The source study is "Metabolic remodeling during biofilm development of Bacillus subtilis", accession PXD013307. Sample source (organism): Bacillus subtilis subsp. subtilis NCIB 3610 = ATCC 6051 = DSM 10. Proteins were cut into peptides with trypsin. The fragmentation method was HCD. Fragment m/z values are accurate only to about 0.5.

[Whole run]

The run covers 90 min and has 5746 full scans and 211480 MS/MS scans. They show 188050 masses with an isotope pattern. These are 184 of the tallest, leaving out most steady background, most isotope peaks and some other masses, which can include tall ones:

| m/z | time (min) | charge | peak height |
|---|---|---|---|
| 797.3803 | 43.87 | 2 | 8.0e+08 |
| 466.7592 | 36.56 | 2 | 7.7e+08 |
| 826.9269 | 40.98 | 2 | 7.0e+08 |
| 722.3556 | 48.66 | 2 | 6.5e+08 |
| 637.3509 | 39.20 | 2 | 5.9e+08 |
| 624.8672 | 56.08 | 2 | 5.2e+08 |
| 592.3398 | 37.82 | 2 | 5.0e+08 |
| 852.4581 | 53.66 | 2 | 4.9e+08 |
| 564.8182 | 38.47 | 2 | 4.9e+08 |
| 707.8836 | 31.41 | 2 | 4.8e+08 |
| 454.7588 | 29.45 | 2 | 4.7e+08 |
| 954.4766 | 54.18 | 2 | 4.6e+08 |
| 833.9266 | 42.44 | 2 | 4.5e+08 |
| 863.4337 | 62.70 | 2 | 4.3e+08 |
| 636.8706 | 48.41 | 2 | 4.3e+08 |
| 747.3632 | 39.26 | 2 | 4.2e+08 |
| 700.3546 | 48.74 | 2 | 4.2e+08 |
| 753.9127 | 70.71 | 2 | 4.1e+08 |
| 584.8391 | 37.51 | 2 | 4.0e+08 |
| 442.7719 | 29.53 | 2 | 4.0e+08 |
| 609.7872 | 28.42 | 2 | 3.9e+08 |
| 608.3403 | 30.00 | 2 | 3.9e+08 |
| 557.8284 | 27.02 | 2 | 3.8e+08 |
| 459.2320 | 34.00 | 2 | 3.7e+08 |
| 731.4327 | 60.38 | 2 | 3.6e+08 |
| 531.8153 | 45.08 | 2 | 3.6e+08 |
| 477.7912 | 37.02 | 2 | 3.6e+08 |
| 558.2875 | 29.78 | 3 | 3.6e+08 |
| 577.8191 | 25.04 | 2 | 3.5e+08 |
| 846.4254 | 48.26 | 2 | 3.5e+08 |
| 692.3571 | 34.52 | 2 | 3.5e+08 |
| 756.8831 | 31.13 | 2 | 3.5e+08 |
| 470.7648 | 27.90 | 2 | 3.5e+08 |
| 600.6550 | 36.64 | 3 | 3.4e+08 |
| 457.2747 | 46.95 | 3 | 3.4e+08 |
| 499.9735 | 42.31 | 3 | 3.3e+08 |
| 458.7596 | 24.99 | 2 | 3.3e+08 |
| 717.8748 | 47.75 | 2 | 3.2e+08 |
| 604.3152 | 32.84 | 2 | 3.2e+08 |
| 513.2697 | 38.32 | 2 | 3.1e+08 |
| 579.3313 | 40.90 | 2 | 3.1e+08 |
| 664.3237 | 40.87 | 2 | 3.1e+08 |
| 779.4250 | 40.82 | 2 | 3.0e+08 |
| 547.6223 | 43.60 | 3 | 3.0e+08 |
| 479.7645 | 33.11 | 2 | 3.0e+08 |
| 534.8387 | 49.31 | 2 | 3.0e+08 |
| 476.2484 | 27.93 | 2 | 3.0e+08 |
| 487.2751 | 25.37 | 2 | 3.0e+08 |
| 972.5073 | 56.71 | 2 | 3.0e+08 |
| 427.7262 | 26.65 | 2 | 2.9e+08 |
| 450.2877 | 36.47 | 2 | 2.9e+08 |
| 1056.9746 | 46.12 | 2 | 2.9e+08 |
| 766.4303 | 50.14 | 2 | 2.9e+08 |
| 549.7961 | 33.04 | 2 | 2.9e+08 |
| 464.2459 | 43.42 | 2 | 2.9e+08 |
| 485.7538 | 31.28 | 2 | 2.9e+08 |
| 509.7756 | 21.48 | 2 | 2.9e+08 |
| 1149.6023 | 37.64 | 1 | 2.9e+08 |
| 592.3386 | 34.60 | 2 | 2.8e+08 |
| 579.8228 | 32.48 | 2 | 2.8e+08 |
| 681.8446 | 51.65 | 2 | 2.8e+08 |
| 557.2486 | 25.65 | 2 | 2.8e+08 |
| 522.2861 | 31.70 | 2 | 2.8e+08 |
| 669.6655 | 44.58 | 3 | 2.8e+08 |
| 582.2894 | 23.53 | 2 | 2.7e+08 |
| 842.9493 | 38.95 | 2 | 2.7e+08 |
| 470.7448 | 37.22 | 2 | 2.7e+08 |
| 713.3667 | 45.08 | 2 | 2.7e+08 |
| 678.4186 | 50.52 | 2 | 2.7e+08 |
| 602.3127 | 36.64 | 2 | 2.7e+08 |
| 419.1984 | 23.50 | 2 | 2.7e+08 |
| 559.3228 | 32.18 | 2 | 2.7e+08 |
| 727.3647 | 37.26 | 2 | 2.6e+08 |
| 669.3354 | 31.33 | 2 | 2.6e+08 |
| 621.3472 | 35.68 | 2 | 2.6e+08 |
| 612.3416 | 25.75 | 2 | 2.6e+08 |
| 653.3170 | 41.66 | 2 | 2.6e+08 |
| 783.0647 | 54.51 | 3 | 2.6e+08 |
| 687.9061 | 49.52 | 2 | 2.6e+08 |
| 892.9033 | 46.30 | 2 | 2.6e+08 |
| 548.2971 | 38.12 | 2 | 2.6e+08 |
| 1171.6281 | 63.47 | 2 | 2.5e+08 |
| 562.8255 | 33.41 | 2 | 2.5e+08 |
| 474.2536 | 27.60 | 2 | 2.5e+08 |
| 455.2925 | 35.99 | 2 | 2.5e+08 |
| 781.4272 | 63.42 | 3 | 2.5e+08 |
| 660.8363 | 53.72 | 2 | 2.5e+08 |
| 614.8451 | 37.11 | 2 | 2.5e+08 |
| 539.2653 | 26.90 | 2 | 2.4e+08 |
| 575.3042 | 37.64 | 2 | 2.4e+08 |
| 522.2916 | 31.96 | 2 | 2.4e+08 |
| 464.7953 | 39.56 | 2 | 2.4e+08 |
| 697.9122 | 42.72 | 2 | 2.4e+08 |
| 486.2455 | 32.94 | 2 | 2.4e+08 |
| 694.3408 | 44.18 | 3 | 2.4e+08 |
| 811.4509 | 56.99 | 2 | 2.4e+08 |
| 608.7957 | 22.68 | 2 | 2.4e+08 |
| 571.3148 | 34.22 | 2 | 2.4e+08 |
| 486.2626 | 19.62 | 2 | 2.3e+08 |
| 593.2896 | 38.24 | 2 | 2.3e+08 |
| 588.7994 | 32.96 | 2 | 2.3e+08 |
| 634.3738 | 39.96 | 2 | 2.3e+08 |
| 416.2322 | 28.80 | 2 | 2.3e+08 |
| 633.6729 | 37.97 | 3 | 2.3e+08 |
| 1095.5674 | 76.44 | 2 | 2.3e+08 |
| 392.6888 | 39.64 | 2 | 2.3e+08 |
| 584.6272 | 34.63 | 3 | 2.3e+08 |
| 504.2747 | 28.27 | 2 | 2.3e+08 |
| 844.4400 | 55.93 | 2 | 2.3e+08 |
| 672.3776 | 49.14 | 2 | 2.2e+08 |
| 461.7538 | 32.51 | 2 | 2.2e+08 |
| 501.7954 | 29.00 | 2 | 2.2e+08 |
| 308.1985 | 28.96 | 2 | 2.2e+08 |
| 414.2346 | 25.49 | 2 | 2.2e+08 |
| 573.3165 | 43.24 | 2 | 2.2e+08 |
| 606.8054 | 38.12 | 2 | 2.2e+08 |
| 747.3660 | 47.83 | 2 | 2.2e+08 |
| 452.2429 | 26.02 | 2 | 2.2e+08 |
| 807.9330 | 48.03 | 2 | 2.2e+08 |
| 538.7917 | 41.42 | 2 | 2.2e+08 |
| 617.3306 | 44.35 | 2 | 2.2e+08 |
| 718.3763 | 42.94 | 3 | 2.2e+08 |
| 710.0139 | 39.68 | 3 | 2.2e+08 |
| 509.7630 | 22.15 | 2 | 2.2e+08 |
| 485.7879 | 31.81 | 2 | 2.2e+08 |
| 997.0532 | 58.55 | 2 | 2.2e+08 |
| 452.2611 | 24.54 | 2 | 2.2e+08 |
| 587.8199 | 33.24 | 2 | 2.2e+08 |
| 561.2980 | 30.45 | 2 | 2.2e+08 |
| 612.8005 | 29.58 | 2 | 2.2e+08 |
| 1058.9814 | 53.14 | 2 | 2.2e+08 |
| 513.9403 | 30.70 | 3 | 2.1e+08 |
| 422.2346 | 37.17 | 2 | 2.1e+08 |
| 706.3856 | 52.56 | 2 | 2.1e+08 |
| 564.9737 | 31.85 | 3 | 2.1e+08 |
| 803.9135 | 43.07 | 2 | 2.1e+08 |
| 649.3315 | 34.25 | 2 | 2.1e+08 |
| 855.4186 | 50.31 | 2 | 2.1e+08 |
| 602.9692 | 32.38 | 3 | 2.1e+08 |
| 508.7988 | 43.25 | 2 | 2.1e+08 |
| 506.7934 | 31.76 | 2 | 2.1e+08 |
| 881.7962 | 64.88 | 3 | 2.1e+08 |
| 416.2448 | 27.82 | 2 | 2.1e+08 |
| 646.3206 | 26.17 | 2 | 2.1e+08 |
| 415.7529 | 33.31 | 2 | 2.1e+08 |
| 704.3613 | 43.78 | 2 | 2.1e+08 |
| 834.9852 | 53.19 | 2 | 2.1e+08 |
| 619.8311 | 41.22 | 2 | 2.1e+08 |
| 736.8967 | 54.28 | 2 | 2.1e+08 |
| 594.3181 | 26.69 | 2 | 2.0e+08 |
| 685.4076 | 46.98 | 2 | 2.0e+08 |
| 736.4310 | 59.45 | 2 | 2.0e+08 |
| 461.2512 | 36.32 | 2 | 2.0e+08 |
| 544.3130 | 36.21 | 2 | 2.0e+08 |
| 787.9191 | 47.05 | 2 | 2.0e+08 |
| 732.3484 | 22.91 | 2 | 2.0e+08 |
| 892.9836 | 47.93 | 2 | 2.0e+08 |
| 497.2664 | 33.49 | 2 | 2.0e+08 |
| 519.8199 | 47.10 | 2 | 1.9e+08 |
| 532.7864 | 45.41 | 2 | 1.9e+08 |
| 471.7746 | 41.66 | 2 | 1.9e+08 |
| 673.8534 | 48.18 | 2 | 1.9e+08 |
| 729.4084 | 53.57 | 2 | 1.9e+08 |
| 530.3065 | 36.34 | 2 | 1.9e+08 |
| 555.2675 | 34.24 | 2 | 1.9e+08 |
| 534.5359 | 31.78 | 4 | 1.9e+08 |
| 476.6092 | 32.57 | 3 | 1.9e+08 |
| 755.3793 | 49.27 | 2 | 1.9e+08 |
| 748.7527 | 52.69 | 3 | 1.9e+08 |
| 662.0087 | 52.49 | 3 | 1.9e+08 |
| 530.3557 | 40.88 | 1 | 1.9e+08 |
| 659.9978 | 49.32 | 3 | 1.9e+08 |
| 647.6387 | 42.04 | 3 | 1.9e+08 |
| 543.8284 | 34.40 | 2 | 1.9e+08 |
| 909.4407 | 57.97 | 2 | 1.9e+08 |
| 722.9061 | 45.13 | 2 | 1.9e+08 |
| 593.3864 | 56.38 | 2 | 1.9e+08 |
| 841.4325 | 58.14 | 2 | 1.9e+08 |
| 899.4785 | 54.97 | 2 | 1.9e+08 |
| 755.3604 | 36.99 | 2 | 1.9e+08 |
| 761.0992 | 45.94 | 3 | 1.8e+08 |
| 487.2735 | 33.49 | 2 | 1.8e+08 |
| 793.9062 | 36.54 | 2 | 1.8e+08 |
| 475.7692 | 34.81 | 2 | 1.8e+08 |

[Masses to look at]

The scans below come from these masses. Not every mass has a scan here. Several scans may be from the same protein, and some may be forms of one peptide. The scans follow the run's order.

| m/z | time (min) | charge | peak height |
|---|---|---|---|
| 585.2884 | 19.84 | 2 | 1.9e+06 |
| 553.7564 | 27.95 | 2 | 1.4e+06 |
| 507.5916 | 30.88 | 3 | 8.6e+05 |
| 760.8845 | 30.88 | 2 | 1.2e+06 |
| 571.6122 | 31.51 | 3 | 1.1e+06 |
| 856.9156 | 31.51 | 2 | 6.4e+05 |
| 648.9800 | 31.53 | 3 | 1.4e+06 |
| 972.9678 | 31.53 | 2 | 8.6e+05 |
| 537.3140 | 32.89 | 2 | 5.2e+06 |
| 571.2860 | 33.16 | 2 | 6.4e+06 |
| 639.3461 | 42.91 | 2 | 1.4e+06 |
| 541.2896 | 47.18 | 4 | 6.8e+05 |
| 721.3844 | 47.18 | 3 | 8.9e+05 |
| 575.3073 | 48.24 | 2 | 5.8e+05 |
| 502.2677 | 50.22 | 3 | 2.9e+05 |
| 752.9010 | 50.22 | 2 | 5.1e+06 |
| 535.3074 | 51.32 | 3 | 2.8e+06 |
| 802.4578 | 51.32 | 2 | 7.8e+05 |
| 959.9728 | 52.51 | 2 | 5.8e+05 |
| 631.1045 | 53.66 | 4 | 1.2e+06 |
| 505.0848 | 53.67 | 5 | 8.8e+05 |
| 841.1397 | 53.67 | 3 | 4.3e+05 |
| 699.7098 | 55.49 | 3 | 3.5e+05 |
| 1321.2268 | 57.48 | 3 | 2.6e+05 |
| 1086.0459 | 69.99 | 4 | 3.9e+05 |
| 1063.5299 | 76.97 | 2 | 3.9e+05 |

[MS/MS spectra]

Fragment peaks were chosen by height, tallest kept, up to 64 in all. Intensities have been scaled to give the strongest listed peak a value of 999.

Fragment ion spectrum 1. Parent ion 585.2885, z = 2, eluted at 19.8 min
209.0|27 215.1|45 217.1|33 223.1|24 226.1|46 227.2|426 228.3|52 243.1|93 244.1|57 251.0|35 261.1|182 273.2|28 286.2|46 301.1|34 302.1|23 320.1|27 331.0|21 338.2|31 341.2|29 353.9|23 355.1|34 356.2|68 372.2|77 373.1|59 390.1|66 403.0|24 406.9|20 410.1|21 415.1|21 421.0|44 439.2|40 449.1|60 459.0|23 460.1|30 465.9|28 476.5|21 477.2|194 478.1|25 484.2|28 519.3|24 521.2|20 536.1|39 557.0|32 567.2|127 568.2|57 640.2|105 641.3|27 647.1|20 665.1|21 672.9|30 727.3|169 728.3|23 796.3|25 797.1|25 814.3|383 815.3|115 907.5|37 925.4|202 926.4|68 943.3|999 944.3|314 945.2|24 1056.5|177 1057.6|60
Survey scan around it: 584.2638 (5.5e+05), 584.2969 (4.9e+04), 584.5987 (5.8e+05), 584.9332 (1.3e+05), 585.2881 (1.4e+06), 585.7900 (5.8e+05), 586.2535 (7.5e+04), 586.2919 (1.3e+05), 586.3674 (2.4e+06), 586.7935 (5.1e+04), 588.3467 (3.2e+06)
Best hit: IIESSYSENK
P(correct): 0.99
Peaks accounted for:
943.3	y8+
227.2	b2+
814.3	y7+
944.3	y8+ 13C
925.4	y8-H2O+
477.2	y4+
261.1	y2+
1056.5	y9+
727.3	y6+
815.3	y7+ 13C
640.2	y5+
243.1	y2-H2O+
372.2	y3-H2O+
356.2	b3+
390.1	y3+
1057.6	y9+ 13C
338.2	b3-H2O+
641.3	y5+ 13C
478.1	y4+ 13C
796.3	y7-H2O+
728.3	y6+ 13C

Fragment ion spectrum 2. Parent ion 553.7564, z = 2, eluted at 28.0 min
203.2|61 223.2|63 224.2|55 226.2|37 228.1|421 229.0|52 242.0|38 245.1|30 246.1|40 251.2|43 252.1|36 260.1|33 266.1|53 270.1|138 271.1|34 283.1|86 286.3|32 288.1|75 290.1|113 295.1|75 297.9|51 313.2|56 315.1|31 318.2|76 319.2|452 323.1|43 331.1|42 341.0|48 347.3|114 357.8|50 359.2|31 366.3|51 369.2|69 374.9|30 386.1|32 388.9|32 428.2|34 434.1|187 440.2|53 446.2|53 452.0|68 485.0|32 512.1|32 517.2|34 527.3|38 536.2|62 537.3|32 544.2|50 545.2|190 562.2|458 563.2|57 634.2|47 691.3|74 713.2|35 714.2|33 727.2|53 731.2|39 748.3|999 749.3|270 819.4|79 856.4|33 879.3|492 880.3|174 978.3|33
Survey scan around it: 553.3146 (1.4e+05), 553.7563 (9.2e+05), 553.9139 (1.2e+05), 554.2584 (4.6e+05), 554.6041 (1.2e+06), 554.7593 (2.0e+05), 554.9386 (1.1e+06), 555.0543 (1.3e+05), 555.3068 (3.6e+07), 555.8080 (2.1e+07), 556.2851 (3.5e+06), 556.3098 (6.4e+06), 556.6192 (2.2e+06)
Best hit: AGVMWQDGSR
P(correct): 0.99
Peaks accounted for:
748.3	y6+
879.3	y7+
562.2	y5+
319.2	y3+
228.1	b3+
749.3	y6+ 13C
434.1	y4+
880.3	y7+ 13C
563.2	y5+ 13C
544.2	y5-H2O+
331.1	a4+
517.2	a5+
359.2	b4+
245.1	y2-NH3+

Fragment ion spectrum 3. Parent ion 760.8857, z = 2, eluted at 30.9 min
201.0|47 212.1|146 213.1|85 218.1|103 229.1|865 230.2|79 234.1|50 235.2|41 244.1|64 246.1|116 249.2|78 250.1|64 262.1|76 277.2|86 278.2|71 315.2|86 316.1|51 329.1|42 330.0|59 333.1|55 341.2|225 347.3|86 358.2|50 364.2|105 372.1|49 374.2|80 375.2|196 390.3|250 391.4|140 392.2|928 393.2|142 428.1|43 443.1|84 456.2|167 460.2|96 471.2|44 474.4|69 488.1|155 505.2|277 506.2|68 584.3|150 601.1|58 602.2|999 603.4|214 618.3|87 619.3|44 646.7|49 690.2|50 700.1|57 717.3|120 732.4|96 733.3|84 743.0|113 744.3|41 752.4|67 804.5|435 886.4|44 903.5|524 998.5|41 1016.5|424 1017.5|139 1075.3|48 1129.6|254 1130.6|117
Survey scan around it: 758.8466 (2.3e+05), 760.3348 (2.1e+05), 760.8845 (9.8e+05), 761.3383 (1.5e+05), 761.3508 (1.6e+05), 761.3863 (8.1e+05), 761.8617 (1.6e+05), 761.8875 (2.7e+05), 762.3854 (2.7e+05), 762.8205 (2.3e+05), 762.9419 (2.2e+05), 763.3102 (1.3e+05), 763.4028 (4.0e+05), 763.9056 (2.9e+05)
Best hit: NNYLLVSDPDKDK
P(correct): 0.99
Peaks accounted for:
602.2	y5+
392.2	b3+
229.1	b2+
903.5	y8+
804.5	y7+ or b7+
1016.5	y9+
505.2	b4+ or y4+
1129.6	y10+
390.3	y3+
603.4	y5+ 13C
375.2	b3-NH3+
488.1	b4-NH3+
584.3	y5-H2O+
212.1	b2-NH3+
393.2	b3+ 13C
1017.5	y9+ 13C
717.3	y6+ or b6+
1130.6	y10+ 13C
364.2	a3+
618.3	b5+
374.2	b3-H2O+
262.1	y2+
244.1	y2-H2O+
601.1	b5-NH3+
372.1	y3-H2O+
201.0	a2+
886.4	y8-NH3+
619.3	b5+ 13C

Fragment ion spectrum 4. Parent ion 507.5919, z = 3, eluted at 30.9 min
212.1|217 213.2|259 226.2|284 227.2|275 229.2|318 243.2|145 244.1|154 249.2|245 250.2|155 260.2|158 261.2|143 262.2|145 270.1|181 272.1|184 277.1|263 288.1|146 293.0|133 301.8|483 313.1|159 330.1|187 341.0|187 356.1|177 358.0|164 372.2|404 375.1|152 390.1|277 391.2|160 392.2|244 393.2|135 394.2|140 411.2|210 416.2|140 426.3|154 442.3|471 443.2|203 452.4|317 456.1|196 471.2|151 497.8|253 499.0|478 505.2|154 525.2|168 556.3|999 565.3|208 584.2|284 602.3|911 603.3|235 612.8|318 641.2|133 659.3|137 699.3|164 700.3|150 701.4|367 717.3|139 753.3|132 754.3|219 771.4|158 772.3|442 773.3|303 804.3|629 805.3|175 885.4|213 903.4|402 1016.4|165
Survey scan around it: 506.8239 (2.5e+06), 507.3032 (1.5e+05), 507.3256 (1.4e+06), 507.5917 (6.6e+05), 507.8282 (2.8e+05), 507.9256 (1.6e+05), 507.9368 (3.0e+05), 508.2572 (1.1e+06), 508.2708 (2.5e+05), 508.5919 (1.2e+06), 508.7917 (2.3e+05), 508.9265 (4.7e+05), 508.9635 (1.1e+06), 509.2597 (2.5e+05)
The same neutral mass as scan 3, in a different charge state and at about the same time. The peaks in common include that scan's b2+, b3+, y2+, y3+, y5+ and y8+.
Best hit: NNYLLVSDPDKDK
P(correct): 0.99
Peaks accounted for:
602.3	y5+
804.3	y7+ or b7+
301.8	y5++ or y8+++
903.4	y8+
229.2	b2+
452.4	y8++
390.1	y3+
392.2	b3+
603.3	y5+ 13C
212.1	b2-NH3+
565.3	y10++
1016.4	b9+ or y9+
505.2	y4+ or b4+
375.1	b3-NH3+
262.2	y2+
717.3	y6+ or b6+

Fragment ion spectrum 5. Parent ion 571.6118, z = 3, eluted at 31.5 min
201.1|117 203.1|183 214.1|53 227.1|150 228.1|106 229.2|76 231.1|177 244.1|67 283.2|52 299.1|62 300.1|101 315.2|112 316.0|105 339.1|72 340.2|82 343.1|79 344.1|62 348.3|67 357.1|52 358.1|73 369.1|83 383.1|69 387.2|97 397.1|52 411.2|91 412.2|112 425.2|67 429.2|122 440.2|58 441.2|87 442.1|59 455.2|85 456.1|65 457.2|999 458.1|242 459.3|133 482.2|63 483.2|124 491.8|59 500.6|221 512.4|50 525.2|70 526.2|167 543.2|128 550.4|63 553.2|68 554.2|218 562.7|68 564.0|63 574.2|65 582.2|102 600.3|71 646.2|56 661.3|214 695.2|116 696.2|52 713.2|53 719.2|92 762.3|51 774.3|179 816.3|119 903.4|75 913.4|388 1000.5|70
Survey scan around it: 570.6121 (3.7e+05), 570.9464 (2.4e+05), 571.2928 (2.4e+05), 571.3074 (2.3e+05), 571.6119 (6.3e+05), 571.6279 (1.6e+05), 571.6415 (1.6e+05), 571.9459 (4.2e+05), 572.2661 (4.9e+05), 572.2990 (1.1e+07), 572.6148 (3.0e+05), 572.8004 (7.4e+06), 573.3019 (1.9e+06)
Best hit: SNHSSSIPELSDNGIR
P(correct): 0.99
Peaks accounted for:
500.6	y9++
661.3	y6+
774.3	y7+
695.2	b7-H2O+
582.2	b6-H2O+
441.2	y4-H2O+
903.4	y8+
339.1	b3+
600.3	b6+
1000.5	y9+
574.2	y5+

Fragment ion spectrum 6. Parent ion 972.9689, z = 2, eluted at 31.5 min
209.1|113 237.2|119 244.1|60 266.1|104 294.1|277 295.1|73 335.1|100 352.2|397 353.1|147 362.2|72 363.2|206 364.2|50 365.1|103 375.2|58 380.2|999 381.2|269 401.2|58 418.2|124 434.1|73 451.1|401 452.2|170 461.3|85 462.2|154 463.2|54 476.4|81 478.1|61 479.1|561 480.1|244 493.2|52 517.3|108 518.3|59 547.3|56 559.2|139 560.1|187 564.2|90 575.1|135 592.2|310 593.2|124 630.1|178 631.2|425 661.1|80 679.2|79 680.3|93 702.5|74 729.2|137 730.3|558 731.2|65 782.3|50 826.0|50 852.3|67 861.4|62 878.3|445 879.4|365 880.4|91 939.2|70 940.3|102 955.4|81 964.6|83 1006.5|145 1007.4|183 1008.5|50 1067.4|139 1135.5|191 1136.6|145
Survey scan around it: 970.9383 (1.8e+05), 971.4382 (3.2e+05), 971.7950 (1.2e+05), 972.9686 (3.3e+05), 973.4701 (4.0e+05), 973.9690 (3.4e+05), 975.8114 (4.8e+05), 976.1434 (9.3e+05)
Best hit: NAGHVLSMEQPTYVNER
P(correct): 0.99
Peaks accounted for:
380.2	b4+
479.1	b5+
878.3	y7+
451.1	a5+
352.2	a4+
592.2	b6+
381.2	b4+ 13C
480.1	b5+ 13C
363.2	b4-NH3+
1135.5	y9+
462.2	b5-NH3+
1006.5	y8+
1136.6	y9+ 13C
1067.4	b10+
575.1	b6-NH3+
593.2	b6+ 13C
418.2	y3+
517.3	y4+
680.3	y5+
564.2	a6+
461.3	b5-H2O+ or b9-H2O++
679.2	b7+
362.2	b4-H2O+
861.4	y7-NH3+
401.2	y3-NH3+
463.2	b5-NH3+ 13C
364.2	b4-NH3+ 13C
782.3	a8+

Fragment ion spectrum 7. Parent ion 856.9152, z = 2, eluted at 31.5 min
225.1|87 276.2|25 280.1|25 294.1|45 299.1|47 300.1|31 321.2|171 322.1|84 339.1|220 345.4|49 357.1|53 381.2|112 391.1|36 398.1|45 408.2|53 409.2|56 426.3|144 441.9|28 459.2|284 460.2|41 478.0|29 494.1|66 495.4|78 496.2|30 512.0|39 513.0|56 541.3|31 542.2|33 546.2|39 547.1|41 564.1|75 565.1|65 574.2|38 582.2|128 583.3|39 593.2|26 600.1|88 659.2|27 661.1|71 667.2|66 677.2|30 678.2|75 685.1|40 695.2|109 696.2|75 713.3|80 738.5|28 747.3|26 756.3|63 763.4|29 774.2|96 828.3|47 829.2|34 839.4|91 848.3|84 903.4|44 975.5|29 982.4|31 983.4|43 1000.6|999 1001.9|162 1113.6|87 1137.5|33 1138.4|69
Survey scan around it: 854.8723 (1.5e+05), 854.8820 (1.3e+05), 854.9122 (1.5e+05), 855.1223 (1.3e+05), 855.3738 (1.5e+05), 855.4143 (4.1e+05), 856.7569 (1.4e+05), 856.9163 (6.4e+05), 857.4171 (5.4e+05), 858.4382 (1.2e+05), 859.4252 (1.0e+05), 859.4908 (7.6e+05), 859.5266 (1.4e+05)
Same neutral mass as scan 5, at another charge and at about the same time. The peaks in common include scan 5's b3+, b6+, y5+, y7+, y8+ and y9+.
Best hit: SNHSSSIPELSDNGIR
P(correct): 0.99
Peaks accounted for:
1000.6	y9+
459.2	y4+
339.1	b3+
321.2	b3-H2O+
426.3	b4+
582.2	b6-H2O+
695.2	b7-H2O+
774.2	y7+
600.1	b6+
1113.6	y10+
713.3	b7+
409.2	b4-NH3+
513.0	b5+
408.2	b4-H2O+
345.4	y3+
398.1	a4+
903.4	y8+
983.4	y9-NH3+
460.2	y4+ 13C
574.2	y5+
982.4	y9-H2O+

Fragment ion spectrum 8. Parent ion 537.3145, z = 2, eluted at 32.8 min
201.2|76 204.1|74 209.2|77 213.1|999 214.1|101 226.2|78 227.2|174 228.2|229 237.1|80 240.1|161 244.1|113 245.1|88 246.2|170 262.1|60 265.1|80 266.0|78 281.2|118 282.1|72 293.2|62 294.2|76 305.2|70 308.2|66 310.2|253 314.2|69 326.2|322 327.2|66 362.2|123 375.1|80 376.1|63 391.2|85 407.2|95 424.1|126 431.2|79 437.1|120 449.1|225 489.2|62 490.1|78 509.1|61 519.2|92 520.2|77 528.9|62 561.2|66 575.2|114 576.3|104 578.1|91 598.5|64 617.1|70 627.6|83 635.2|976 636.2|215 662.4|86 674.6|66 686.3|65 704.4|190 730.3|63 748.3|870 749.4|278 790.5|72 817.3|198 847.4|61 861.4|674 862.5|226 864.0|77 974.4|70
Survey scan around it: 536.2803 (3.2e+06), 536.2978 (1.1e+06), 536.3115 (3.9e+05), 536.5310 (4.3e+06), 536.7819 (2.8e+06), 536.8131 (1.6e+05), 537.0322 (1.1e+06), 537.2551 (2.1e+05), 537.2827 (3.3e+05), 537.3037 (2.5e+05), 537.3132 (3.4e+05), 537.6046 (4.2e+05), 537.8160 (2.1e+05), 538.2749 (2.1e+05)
Best hit: VLIIGESGTGK
P(correct): 0.99
Peaks accounted for:
213.1	b2+
635.2	y7+
748.3	y8+
861.4	y9+
326.2	b3+
749.4	y8+ 13C
862.5	y9+ 13C
449.1	y5+
636.2	y7+ 13C
362.2	y4+
578.1	y6+
375.1	y8++
204.1	y2+
974.4	y10+
305.2	y3+
561.2	y6-NH3+
308.2	b3-H2O+
730.3	y8-H2O+

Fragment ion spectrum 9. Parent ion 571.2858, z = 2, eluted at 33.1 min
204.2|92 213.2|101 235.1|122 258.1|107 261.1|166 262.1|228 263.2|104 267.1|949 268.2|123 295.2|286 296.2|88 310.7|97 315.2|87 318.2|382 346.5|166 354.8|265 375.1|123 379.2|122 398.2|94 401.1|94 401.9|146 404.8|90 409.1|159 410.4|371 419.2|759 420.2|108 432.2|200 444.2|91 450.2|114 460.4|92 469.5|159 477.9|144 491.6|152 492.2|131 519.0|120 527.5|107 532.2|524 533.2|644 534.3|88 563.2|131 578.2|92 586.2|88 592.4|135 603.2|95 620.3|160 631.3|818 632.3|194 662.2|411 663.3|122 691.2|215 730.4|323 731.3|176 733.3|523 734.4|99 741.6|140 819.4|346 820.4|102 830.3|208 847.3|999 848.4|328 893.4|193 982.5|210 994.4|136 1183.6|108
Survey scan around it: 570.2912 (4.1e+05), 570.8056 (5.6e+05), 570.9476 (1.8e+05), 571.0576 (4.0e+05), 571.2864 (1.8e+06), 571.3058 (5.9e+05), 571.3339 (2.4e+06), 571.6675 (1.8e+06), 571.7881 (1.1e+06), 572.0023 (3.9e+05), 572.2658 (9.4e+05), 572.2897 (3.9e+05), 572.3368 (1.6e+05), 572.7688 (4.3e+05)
Best hit: FFNAETGISR
P(correct): 0.99
Peaks accounted for:
847.3	y8+
267.1	a2+ or y5++
533.2	y5+
733.3	y7+
662.2	y6+
848.4	y8+ 13C
295.2	b2+
262.1	y2+
432.2	y4+
409.1	b3+
994.4	y9+
375.1	y3+
663.3	y6+ 13C
734.4	y7+ 13C
534.3	y5+ 13C

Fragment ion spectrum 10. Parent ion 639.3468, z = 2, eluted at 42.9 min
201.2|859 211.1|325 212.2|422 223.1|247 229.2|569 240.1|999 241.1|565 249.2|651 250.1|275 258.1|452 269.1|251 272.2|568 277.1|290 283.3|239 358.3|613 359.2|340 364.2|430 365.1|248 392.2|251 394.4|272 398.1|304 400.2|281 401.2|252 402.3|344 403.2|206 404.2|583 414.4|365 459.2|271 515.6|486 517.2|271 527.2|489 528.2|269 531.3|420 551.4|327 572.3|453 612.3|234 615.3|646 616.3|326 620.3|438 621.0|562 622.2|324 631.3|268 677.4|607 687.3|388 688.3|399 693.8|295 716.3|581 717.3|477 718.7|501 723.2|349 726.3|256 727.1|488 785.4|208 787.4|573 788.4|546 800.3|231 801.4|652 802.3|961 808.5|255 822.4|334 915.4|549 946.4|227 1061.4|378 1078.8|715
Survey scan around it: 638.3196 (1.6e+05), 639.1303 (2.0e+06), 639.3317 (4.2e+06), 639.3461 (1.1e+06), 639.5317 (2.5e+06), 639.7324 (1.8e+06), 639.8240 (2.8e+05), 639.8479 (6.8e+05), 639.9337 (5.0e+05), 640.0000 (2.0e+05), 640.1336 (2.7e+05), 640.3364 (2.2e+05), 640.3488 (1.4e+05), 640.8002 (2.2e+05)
Best hit: SIYLNGLDINR
P(correct): 0.75
Peaks accounted for:
201.2	b2+
801.4	y7+
364.2	b3+
687.3	y6+
402.3	y3+
459.2	b4-H2O+
517.2	y4+
631.3	b6-NH3+
392.2	y7-H2O++
612.3	y5-H2O+

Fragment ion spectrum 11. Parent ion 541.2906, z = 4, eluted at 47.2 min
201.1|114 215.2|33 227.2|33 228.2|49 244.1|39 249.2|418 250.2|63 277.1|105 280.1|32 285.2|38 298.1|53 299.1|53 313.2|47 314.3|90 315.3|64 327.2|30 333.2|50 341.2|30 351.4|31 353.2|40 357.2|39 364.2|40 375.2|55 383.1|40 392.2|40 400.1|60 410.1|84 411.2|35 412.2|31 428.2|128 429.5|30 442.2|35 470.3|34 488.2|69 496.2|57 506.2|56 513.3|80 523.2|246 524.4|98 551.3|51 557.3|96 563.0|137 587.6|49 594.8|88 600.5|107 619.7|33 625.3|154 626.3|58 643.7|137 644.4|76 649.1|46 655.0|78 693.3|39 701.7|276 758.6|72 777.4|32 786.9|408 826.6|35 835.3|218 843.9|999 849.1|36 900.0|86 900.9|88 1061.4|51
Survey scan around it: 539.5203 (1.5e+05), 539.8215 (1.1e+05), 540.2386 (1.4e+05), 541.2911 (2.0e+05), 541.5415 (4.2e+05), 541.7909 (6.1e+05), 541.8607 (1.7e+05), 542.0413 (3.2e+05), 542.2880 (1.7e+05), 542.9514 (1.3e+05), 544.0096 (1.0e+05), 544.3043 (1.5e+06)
Best hit: SIYLNGLDINRYDHLSIR
P(correct): 0.99
Peaks accounted for:
843.9	y14++
786.9	y13++
701.7	y11++
625.3	y5+
563.0	y14+++
643.7	y10++
201.1	b2+
600.5	y15+++
900.0	y15++
488.2	y4+
626.3	y5+ 13C
375.2	y3+
364.2	b3+
357.2	y3-H2O+
470.3	y4-H2O+

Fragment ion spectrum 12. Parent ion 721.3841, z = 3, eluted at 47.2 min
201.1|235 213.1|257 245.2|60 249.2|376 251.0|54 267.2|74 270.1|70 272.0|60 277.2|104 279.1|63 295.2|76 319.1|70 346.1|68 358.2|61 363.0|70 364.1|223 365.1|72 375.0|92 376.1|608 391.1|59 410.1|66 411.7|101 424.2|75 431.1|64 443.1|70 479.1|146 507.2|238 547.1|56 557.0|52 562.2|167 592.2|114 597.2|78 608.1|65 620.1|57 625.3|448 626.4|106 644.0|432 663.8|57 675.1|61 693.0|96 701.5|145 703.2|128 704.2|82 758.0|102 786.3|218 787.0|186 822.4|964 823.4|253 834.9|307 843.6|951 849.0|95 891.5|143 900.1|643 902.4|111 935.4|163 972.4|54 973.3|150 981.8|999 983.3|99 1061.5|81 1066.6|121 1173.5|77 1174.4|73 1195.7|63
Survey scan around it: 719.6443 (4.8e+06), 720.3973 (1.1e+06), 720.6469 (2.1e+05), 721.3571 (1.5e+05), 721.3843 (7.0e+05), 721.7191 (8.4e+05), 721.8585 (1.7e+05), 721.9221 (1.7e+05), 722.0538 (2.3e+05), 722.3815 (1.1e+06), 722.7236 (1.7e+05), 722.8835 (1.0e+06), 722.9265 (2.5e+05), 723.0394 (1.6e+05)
The same neutral mass as scan 11, in a different charge state and at about the same time. Shared peaks include scan 11's b2+, b3+, y3+, y5+, y10++, y11++, y14++ and y15++.
Best hit: SIYLNGLDINRYDHLSIR
P(correct): 0.99
Peaks accounted for:
981.8	y16++
843.6	y14++
900.1	y15++
625.3	y5+
644.0	y10++
201.1	b2+
364.1	b3+
786.3	y13++
701.5	y11++
626.4	y5+ 13C
758.0	y12++
375.0	y3+
1173.5	y9+
365.1	b3+ 13C
270.1	y2-H2O+
346.1	b3-H2O+
358.2	y3-NH3+

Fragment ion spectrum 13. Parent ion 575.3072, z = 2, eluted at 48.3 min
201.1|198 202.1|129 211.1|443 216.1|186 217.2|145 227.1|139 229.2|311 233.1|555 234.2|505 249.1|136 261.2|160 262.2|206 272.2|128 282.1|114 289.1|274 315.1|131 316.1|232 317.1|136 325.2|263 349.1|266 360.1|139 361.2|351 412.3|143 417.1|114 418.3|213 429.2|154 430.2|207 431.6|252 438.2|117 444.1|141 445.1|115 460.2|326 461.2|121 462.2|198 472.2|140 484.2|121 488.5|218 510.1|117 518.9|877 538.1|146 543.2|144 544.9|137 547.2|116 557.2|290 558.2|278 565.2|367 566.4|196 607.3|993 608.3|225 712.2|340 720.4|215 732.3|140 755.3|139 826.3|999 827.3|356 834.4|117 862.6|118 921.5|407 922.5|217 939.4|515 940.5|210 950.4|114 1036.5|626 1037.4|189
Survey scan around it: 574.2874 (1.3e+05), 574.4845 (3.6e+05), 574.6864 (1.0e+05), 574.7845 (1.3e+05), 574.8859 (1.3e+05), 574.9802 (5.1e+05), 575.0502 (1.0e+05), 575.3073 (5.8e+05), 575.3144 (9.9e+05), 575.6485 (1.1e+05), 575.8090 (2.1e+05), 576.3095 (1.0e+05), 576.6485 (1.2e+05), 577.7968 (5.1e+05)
Best hit: LPINFFENR
P(correct): 0.99
Peaks accounted for:
826.3	y6+
518.9	y8++
1036.5	y8+
939.4	y7+
211.1	b2+
565.2	y4+
827.3	y6+ 13C
712.2	y5+
557.2	a5+
289.1	y2+
940.5	y7+ 13C
1037.4	y8+ 13C
732.3	b6+
438.2	b4+
547.2	y4-H2O+

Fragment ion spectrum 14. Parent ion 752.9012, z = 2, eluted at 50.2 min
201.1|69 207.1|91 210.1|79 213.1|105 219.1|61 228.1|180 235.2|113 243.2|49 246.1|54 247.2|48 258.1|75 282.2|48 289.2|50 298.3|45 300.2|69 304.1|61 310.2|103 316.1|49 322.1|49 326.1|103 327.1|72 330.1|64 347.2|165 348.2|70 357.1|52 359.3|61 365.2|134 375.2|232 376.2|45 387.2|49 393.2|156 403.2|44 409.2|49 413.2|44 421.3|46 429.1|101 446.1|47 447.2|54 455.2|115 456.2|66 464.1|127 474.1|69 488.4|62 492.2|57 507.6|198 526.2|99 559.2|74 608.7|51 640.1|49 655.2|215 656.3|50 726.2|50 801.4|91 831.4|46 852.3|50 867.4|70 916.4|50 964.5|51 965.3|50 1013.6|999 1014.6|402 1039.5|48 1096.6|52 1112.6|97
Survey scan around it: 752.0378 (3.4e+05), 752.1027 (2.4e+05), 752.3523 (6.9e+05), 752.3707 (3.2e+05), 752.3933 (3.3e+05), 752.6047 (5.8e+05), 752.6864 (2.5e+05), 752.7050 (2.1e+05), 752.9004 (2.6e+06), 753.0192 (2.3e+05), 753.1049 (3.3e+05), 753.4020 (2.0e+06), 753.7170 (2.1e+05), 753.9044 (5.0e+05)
Best hit: ASSFVPDIEAEVIK
P(correct): 0.99
Peaks accounted for:
1013.6	y9+
1014.6	y9+ 13C
375.2	b4-H2O+
507.6	y9++
228.1	b3-H2O+
393.2	b4+
365.2	a4+
464.1	a5+
1112.6	y10+
801.4	y7+
559.2	y5+
474.1	b5-H2O+
488.4	y4+
359.3	y3+
492.2	b5+
246.1	b3+
916.4	y8+
243.2	y2-NH3+
376.2	b4-H2O+ 13C

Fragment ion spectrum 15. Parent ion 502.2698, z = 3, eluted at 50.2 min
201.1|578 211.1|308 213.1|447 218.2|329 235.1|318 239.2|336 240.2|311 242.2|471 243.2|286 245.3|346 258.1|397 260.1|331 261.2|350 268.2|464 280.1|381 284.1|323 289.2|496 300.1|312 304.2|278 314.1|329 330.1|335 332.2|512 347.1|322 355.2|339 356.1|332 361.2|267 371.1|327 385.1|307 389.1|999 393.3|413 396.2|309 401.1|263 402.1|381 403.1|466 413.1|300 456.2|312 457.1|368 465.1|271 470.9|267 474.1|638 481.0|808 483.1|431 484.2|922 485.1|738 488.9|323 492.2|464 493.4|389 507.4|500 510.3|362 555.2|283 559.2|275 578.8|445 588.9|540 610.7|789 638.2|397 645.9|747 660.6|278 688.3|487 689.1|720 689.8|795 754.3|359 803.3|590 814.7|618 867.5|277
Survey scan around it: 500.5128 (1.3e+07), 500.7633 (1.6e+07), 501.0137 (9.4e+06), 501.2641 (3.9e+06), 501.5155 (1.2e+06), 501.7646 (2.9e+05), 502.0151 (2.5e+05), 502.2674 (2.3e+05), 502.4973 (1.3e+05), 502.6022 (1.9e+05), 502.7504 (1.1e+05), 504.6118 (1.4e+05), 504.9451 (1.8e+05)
The same neutral mass as scan 14, in a different charge state and at about the same time. Recurring here: scan 14's b5+, y5+ and y9++.
Best hit: ASSFVPDIEAEVIK
P(correct): 0.90
Peaks accounted for:
507.4	y9++
688.3	y6+
492.2	b5+
260.1	y2+
559.2	y5+
465.1	b9-H2O++ or b9-NH3++
401.1	y7++

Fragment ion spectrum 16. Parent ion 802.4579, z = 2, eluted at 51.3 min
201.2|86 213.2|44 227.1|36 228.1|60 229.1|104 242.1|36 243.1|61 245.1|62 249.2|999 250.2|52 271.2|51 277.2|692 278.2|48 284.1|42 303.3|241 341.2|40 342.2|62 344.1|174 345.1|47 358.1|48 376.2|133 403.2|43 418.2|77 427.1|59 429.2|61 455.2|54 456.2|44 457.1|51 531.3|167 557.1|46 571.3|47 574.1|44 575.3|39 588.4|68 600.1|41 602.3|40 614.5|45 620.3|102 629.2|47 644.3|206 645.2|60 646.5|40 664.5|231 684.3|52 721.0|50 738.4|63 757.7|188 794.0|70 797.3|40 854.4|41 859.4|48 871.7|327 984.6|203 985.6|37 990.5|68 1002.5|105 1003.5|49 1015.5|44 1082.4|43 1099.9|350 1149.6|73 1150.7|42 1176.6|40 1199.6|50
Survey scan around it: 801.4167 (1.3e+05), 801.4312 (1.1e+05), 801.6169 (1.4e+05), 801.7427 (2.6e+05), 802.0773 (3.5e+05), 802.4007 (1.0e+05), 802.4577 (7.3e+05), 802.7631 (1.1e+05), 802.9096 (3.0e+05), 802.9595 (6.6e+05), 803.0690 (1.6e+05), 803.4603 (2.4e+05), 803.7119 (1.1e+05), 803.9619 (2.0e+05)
Best hit: YIVEDINLILDRK
P(correct): 0.99
Peaks accounted for:
249.2	a2+
277.2	b2+
871.7	y7+
303.3	y2+
664.5	y11++
644.3	y5+
984.6	y8+
757.7	y6+
531.3	y4+
376.2	b3+
620.3	b5+
418.2	y3+
645.2	y5+ 13C
854.4	y7-NH3+
602.3	b5-H2O+
985.6	y8+ 13C

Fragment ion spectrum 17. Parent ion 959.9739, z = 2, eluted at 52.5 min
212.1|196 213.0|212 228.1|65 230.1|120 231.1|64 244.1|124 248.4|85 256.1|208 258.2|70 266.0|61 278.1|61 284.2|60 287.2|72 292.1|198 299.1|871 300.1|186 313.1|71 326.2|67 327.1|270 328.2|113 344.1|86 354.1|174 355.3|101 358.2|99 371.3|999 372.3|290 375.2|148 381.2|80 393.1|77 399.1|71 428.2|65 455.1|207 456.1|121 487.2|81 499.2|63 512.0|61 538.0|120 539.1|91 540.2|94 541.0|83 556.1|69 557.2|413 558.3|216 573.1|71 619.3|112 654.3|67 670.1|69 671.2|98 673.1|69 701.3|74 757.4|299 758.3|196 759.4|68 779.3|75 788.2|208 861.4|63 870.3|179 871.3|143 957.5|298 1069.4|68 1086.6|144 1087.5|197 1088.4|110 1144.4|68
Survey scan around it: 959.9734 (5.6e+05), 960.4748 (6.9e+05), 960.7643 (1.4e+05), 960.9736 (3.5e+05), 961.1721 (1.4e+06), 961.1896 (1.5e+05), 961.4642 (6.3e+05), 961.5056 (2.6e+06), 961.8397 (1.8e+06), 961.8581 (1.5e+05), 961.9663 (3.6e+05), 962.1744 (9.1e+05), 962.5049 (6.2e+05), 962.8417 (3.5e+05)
Best hit: YYQTYNESLSLWPVR
P(correct): 0.99
Peaks accounted for:
371.3	y3+
299.1	a2+
557.2	y4+
757.4	y6+
957.5	y8+
372.3	y3+ 13C
327.1	b2+
256.1	y2-H2O+
455.1	b3+
870.3	y7+
354.1	y3-NH3+
1086.6	y9+
540.2	y4-NH3+
701.3	b5-H2O+
556.1	b4+
1144.4	b9-H2O+
1069.4	y9-NH3+

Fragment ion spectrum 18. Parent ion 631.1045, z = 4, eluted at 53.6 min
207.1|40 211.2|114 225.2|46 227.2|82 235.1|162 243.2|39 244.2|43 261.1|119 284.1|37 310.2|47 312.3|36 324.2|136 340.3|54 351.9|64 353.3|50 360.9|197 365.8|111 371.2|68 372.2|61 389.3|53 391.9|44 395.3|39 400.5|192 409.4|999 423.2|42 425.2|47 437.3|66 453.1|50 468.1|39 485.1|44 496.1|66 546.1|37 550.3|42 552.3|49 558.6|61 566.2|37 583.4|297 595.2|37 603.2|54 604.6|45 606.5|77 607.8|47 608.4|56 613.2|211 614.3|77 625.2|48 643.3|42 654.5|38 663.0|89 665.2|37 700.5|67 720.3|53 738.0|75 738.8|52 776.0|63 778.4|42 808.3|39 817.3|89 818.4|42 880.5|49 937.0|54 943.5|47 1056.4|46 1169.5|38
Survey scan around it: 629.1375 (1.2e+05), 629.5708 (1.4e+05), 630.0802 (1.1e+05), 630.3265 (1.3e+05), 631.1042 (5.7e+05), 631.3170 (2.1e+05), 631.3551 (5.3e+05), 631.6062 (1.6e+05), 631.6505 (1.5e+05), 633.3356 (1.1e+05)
Best hit: VPILLLLGEHEVIYDPHSALHR
P(correct): 0.99
Peaks accounted for:
409.4	y7++
583.4	y5+
360.9	y6++
817.3	y7+
663.0	y17+++
496.1	y4+
937.0	y16++
720.3	y6+
880.5	y15++
310.2	b3+
607.8	b11++
425.2	y3+
423.2	b4+
818.4	y7+ 13C
654.5	y11++
566.2	y5-NH3+

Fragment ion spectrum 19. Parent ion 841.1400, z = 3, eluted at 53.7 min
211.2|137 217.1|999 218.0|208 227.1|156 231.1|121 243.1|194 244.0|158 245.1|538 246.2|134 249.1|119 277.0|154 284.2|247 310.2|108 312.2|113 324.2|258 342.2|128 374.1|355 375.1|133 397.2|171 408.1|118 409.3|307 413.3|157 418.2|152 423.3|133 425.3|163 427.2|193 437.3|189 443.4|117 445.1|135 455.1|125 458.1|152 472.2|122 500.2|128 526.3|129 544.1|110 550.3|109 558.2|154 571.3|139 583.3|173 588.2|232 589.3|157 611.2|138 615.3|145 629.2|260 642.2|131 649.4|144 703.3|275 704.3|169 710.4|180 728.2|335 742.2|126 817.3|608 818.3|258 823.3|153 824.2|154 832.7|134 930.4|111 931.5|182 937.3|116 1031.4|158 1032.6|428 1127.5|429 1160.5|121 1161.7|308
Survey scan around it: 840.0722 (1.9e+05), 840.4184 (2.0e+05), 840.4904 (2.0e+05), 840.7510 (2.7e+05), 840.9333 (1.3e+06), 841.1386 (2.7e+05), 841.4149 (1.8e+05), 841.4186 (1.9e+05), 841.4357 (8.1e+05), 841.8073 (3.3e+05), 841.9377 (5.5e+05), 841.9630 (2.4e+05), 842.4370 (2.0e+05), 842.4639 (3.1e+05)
Same neutral mass as scan 18, at another charge and at about the same time. Recurring here: scan 18's b3+, b4+, y3+, y5+, y7+, y7++ and y16++.
Best hit: VPILLLLGEHEVIYDPHSALHR
P(correct): 0.90
Peaks accounted for:
817.3	y7+
409.3	y7++
703.3	y6-NH3+
818.3	y7+ 13C
583.3	y5+
425.3	y3+
649.4	b6+
423.3	b4+
937.3	y16++
312.2	y2+
310.2	b3+

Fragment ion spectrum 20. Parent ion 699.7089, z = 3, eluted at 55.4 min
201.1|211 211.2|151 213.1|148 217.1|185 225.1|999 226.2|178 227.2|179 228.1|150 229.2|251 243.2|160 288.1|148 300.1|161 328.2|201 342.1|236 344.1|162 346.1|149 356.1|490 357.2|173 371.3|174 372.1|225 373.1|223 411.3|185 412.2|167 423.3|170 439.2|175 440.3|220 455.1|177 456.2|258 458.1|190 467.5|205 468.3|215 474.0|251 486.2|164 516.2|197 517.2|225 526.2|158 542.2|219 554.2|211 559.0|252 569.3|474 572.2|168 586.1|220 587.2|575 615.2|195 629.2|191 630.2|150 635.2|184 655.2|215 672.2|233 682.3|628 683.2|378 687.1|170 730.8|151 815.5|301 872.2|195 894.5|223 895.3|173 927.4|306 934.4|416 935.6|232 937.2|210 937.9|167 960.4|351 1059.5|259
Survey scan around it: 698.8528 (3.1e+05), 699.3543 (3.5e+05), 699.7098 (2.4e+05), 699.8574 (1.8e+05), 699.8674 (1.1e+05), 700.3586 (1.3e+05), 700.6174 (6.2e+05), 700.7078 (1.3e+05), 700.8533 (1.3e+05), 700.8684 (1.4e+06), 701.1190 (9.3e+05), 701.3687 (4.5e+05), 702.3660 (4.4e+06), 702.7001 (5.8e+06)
Best hit: SHMIGLSLGGLHTMNFLLR
P(correct): 0.90
Peaks accounted for:
225.1	b2+
356.1	b3+
894.5	y7+
937.2	y17++
328.2	a3+
458.1	y12+++
357.2	b3+ 13C
526.2	b5+
288.1	y2+

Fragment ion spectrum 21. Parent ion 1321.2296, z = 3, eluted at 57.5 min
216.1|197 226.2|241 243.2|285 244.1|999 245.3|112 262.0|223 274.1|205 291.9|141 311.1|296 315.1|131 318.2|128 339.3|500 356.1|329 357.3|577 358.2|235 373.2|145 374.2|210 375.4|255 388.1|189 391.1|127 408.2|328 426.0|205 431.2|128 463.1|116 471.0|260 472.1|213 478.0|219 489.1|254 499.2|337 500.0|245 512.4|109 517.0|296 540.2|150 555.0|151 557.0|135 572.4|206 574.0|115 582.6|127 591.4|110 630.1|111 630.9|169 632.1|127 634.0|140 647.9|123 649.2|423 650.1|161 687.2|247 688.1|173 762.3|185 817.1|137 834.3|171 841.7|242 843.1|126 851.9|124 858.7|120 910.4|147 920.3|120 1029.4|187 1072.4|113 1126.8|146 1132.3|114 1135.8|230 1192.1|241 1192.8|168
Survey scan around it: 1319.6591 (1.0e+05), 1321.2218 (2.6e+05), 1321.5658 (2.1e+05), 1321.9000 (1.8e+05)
Best hit: ENLC(cam)MGEIFDQNEIENAC(cam)IMSQC(cam)HEFIC(cam)NLDK
P(correct): 0.90
Peaks accounted for:
244.1	b2+
357.3	b3+
649.2	y5+
499.2	b4-H2O+
517.0	b4+
489.1	y4+
687.2	b6-H2O+
262.0	y2+
216.1	a2+
762.3	y6+
834.3	b7+
650.1	y5+ 13C
817.1	b7-NH3+
630.1	b5-H2O+

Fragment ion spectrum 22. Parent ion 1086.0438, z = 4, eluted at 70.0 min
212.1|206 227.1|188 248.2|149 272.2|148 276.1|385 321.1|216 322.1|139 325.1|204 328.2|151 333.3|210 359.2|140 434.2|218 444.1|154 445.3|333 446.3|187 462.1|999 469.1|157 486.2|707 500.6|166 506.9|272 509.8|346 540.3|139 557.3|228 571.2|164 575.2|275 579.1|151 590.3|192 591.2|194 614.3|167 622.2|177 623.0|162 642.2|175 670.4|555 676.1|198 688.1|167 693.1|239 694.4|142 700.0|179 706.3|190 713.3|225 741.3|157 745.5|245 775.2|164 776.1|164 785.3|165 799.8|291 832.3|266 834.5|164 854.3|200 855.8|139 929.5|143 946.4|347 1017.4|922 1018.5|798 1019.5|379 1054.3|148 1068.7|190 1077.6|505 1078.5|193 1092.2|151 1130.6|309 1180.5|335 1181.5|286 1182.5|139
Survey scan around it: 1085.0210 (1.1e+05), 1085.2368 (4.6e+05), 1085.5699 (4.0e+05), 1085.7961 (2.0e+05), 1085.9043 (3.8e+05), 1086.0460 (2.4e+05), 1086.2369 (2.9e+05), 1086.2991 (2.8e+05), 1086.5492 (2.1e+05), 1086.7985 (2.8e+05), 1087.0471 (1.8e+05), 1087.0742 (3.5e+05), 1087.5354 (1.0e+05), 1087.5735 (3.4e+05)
Best hit: FGQTHVIASGPEDAPPLVLLHGALFSSTMWYPN(deam)IADWSSK
P(correct): 0.50
Alternatives: FGQTHVIASGPEDAPPLVLLHGALFSSTMWYPNIADWSSK selected as M+1, 0.40
The 1 Da shift has two readings: isotope or deamidation.
Peaks accounted for under the best match:
1017.4	y17++
670.4	b6+ or b13++
1077.6	b11-H2O+
509.8	y9++
693.1	y6+
434.2	b4+
321.1	y3+
333.3	b3+
854.3	b8+
622.2	y5+
571.2	b5+
1054.3	b30+++

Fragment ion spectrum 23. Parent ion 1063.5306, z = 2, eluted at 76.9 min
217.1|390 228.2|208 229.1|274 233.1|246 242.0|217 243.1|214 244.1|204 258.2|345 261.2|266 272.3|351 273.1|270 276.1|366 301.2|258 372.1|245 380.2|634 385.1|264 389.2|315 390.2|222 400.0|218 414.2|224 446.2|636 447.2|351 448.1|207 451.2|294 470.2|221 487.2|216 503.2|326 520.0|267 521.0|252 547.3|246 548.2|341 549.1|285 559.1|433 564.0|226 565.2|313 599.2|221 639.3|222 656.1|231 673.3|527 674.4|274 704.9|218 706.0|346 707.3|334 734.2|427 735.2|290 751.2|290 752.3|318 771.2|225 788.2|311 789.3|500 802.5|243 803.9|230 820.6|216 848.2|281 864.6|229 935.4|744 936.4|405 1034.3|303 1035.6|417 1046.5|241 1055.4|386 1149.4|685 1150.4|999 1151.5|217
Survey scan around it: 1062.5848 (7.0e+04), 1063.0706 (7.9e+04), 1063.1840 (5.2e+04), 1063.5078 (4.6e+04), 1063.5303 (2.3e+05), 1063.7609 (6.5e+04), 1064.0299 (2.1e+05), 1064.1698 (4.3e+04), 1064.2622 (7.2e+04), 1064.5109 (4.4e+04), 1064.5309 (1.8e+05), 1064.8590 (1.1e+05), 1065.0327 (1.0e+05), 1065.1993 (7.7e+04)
Best hit: TDYANWLLDVFDNLGIEK
P(correct): 0.99
Peaks accounted for:
935.4	y8+
1149.4	y10+
446.2	y4+
380.2	b3+
673.3	y6+
734.2	b6-NH3+
936.4	y8+ 13C
217.1	b2+
276.1	y2+
548.2	b5-NH3+
389.2	y3+
565.2	b5+
788.2	y7+
1034.3	y9+
451.2	b4+
751.2	b6+
674.4	y6+ 13C
372.1	y3-NH3+
771.2	y7-NH3+

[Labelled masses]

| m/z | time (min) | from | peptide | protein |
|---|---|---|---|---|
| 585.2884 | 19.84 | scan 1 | IIESSYSENK | sunT |
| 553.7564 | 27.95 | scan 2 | AGVMWQDGSR | nap |
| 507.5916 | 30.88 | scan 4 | NNYLLVSDPDKDK | sunT |
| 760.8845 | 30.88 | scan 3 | NNYLLVSDPDKDK | sunT |
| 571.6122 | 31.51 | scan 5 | SNHSSSIPELSDNGIR | nap |
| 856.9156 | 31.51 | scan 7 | SNHSSSIPELSDNGIR | nap |
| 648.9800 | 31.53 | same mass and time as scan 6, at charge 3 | NAGHVLSMEQPTYVNER | nap |
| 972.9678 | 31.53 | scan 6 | NAGHVLSMEQPTYVNER | nap |
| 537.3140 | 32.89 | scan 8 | VLIIGESGTGK | sunT |
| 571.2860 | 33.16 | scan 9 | FFNAETGISR | nap |
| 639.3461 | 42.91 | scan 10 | SIYLNGLDINR (uncertain) | sunT, if the peptide is right |
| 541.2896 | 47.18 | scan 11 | SIYLNGLDINRYDHLSIR | sunT |
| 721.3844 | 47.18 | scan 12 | SIYLNGLDINRYDHLSIR | sunT |
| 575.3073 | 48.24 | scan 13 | LPINFFENR | sunT |
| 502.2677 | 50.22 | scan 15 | ASSFVPDIEAEVIK | nap |
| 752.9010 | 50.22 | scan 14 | ASSFVPDIEAEVIK | nap |
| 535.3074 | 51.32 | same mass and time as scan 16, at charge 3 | YIVEDINLILDRK | sunT |
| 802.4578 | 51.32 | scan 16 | YIVEDINLILDRK | sunT |
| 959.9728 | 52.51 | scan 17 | YYQTYNESLSLWPVR | nap |
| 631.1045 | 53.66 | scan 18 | VPILLLLGEHEVIYDPHSALHR | nap |
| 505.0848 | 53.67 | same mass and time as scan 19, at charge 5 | VPILLLLGEHEVIYDPHSALHR | nap |
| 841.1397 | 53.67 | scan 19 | VPILLLLGEHEVIYDPHSALHR | nap |
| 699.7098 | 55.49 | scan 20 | SHMIGLSLGGLHTMNFLLR | nap |
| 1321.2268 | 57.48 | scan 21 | ENLC(cam)MGEIFDQNEIENAC(cam)IMSQC(cam)HEFIC(cam)NLDK | sunT |
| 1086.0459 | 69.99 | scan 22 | FGQTHVIASGPEDAPPLVLLHGALFSSTMWYPN(deam)IADWSSK (uncertain) | nap |
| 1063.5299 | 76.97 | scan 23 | TDYANWLLDVFDNLGIEK | nap |

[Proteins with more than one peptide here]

- Scans 1, 3, 4, 8, 11, 12, 13, 16 and 21: 7 peptides of SPbeta prophage-derived sublancin-168-processing and transport ATP-binding protein SunT (sunT, P68579). These scans cover residues 106-118, 252-260, 497-509, 512-522, 539-556, 575-606 and 692-701 of its 705 residues. Scan 10 may belong here too.
- Scans 2, 5, 6, 7, 9, 14, 15, 17, 18, 19, 20, 22 and 23: 10 peptides of Uncharacterized carboxylesterase nap (nap, P96688). These scans cover residues 2-32, 42-81, 106-142, 203-212, 235-287 and 291-300 of its 300 residues.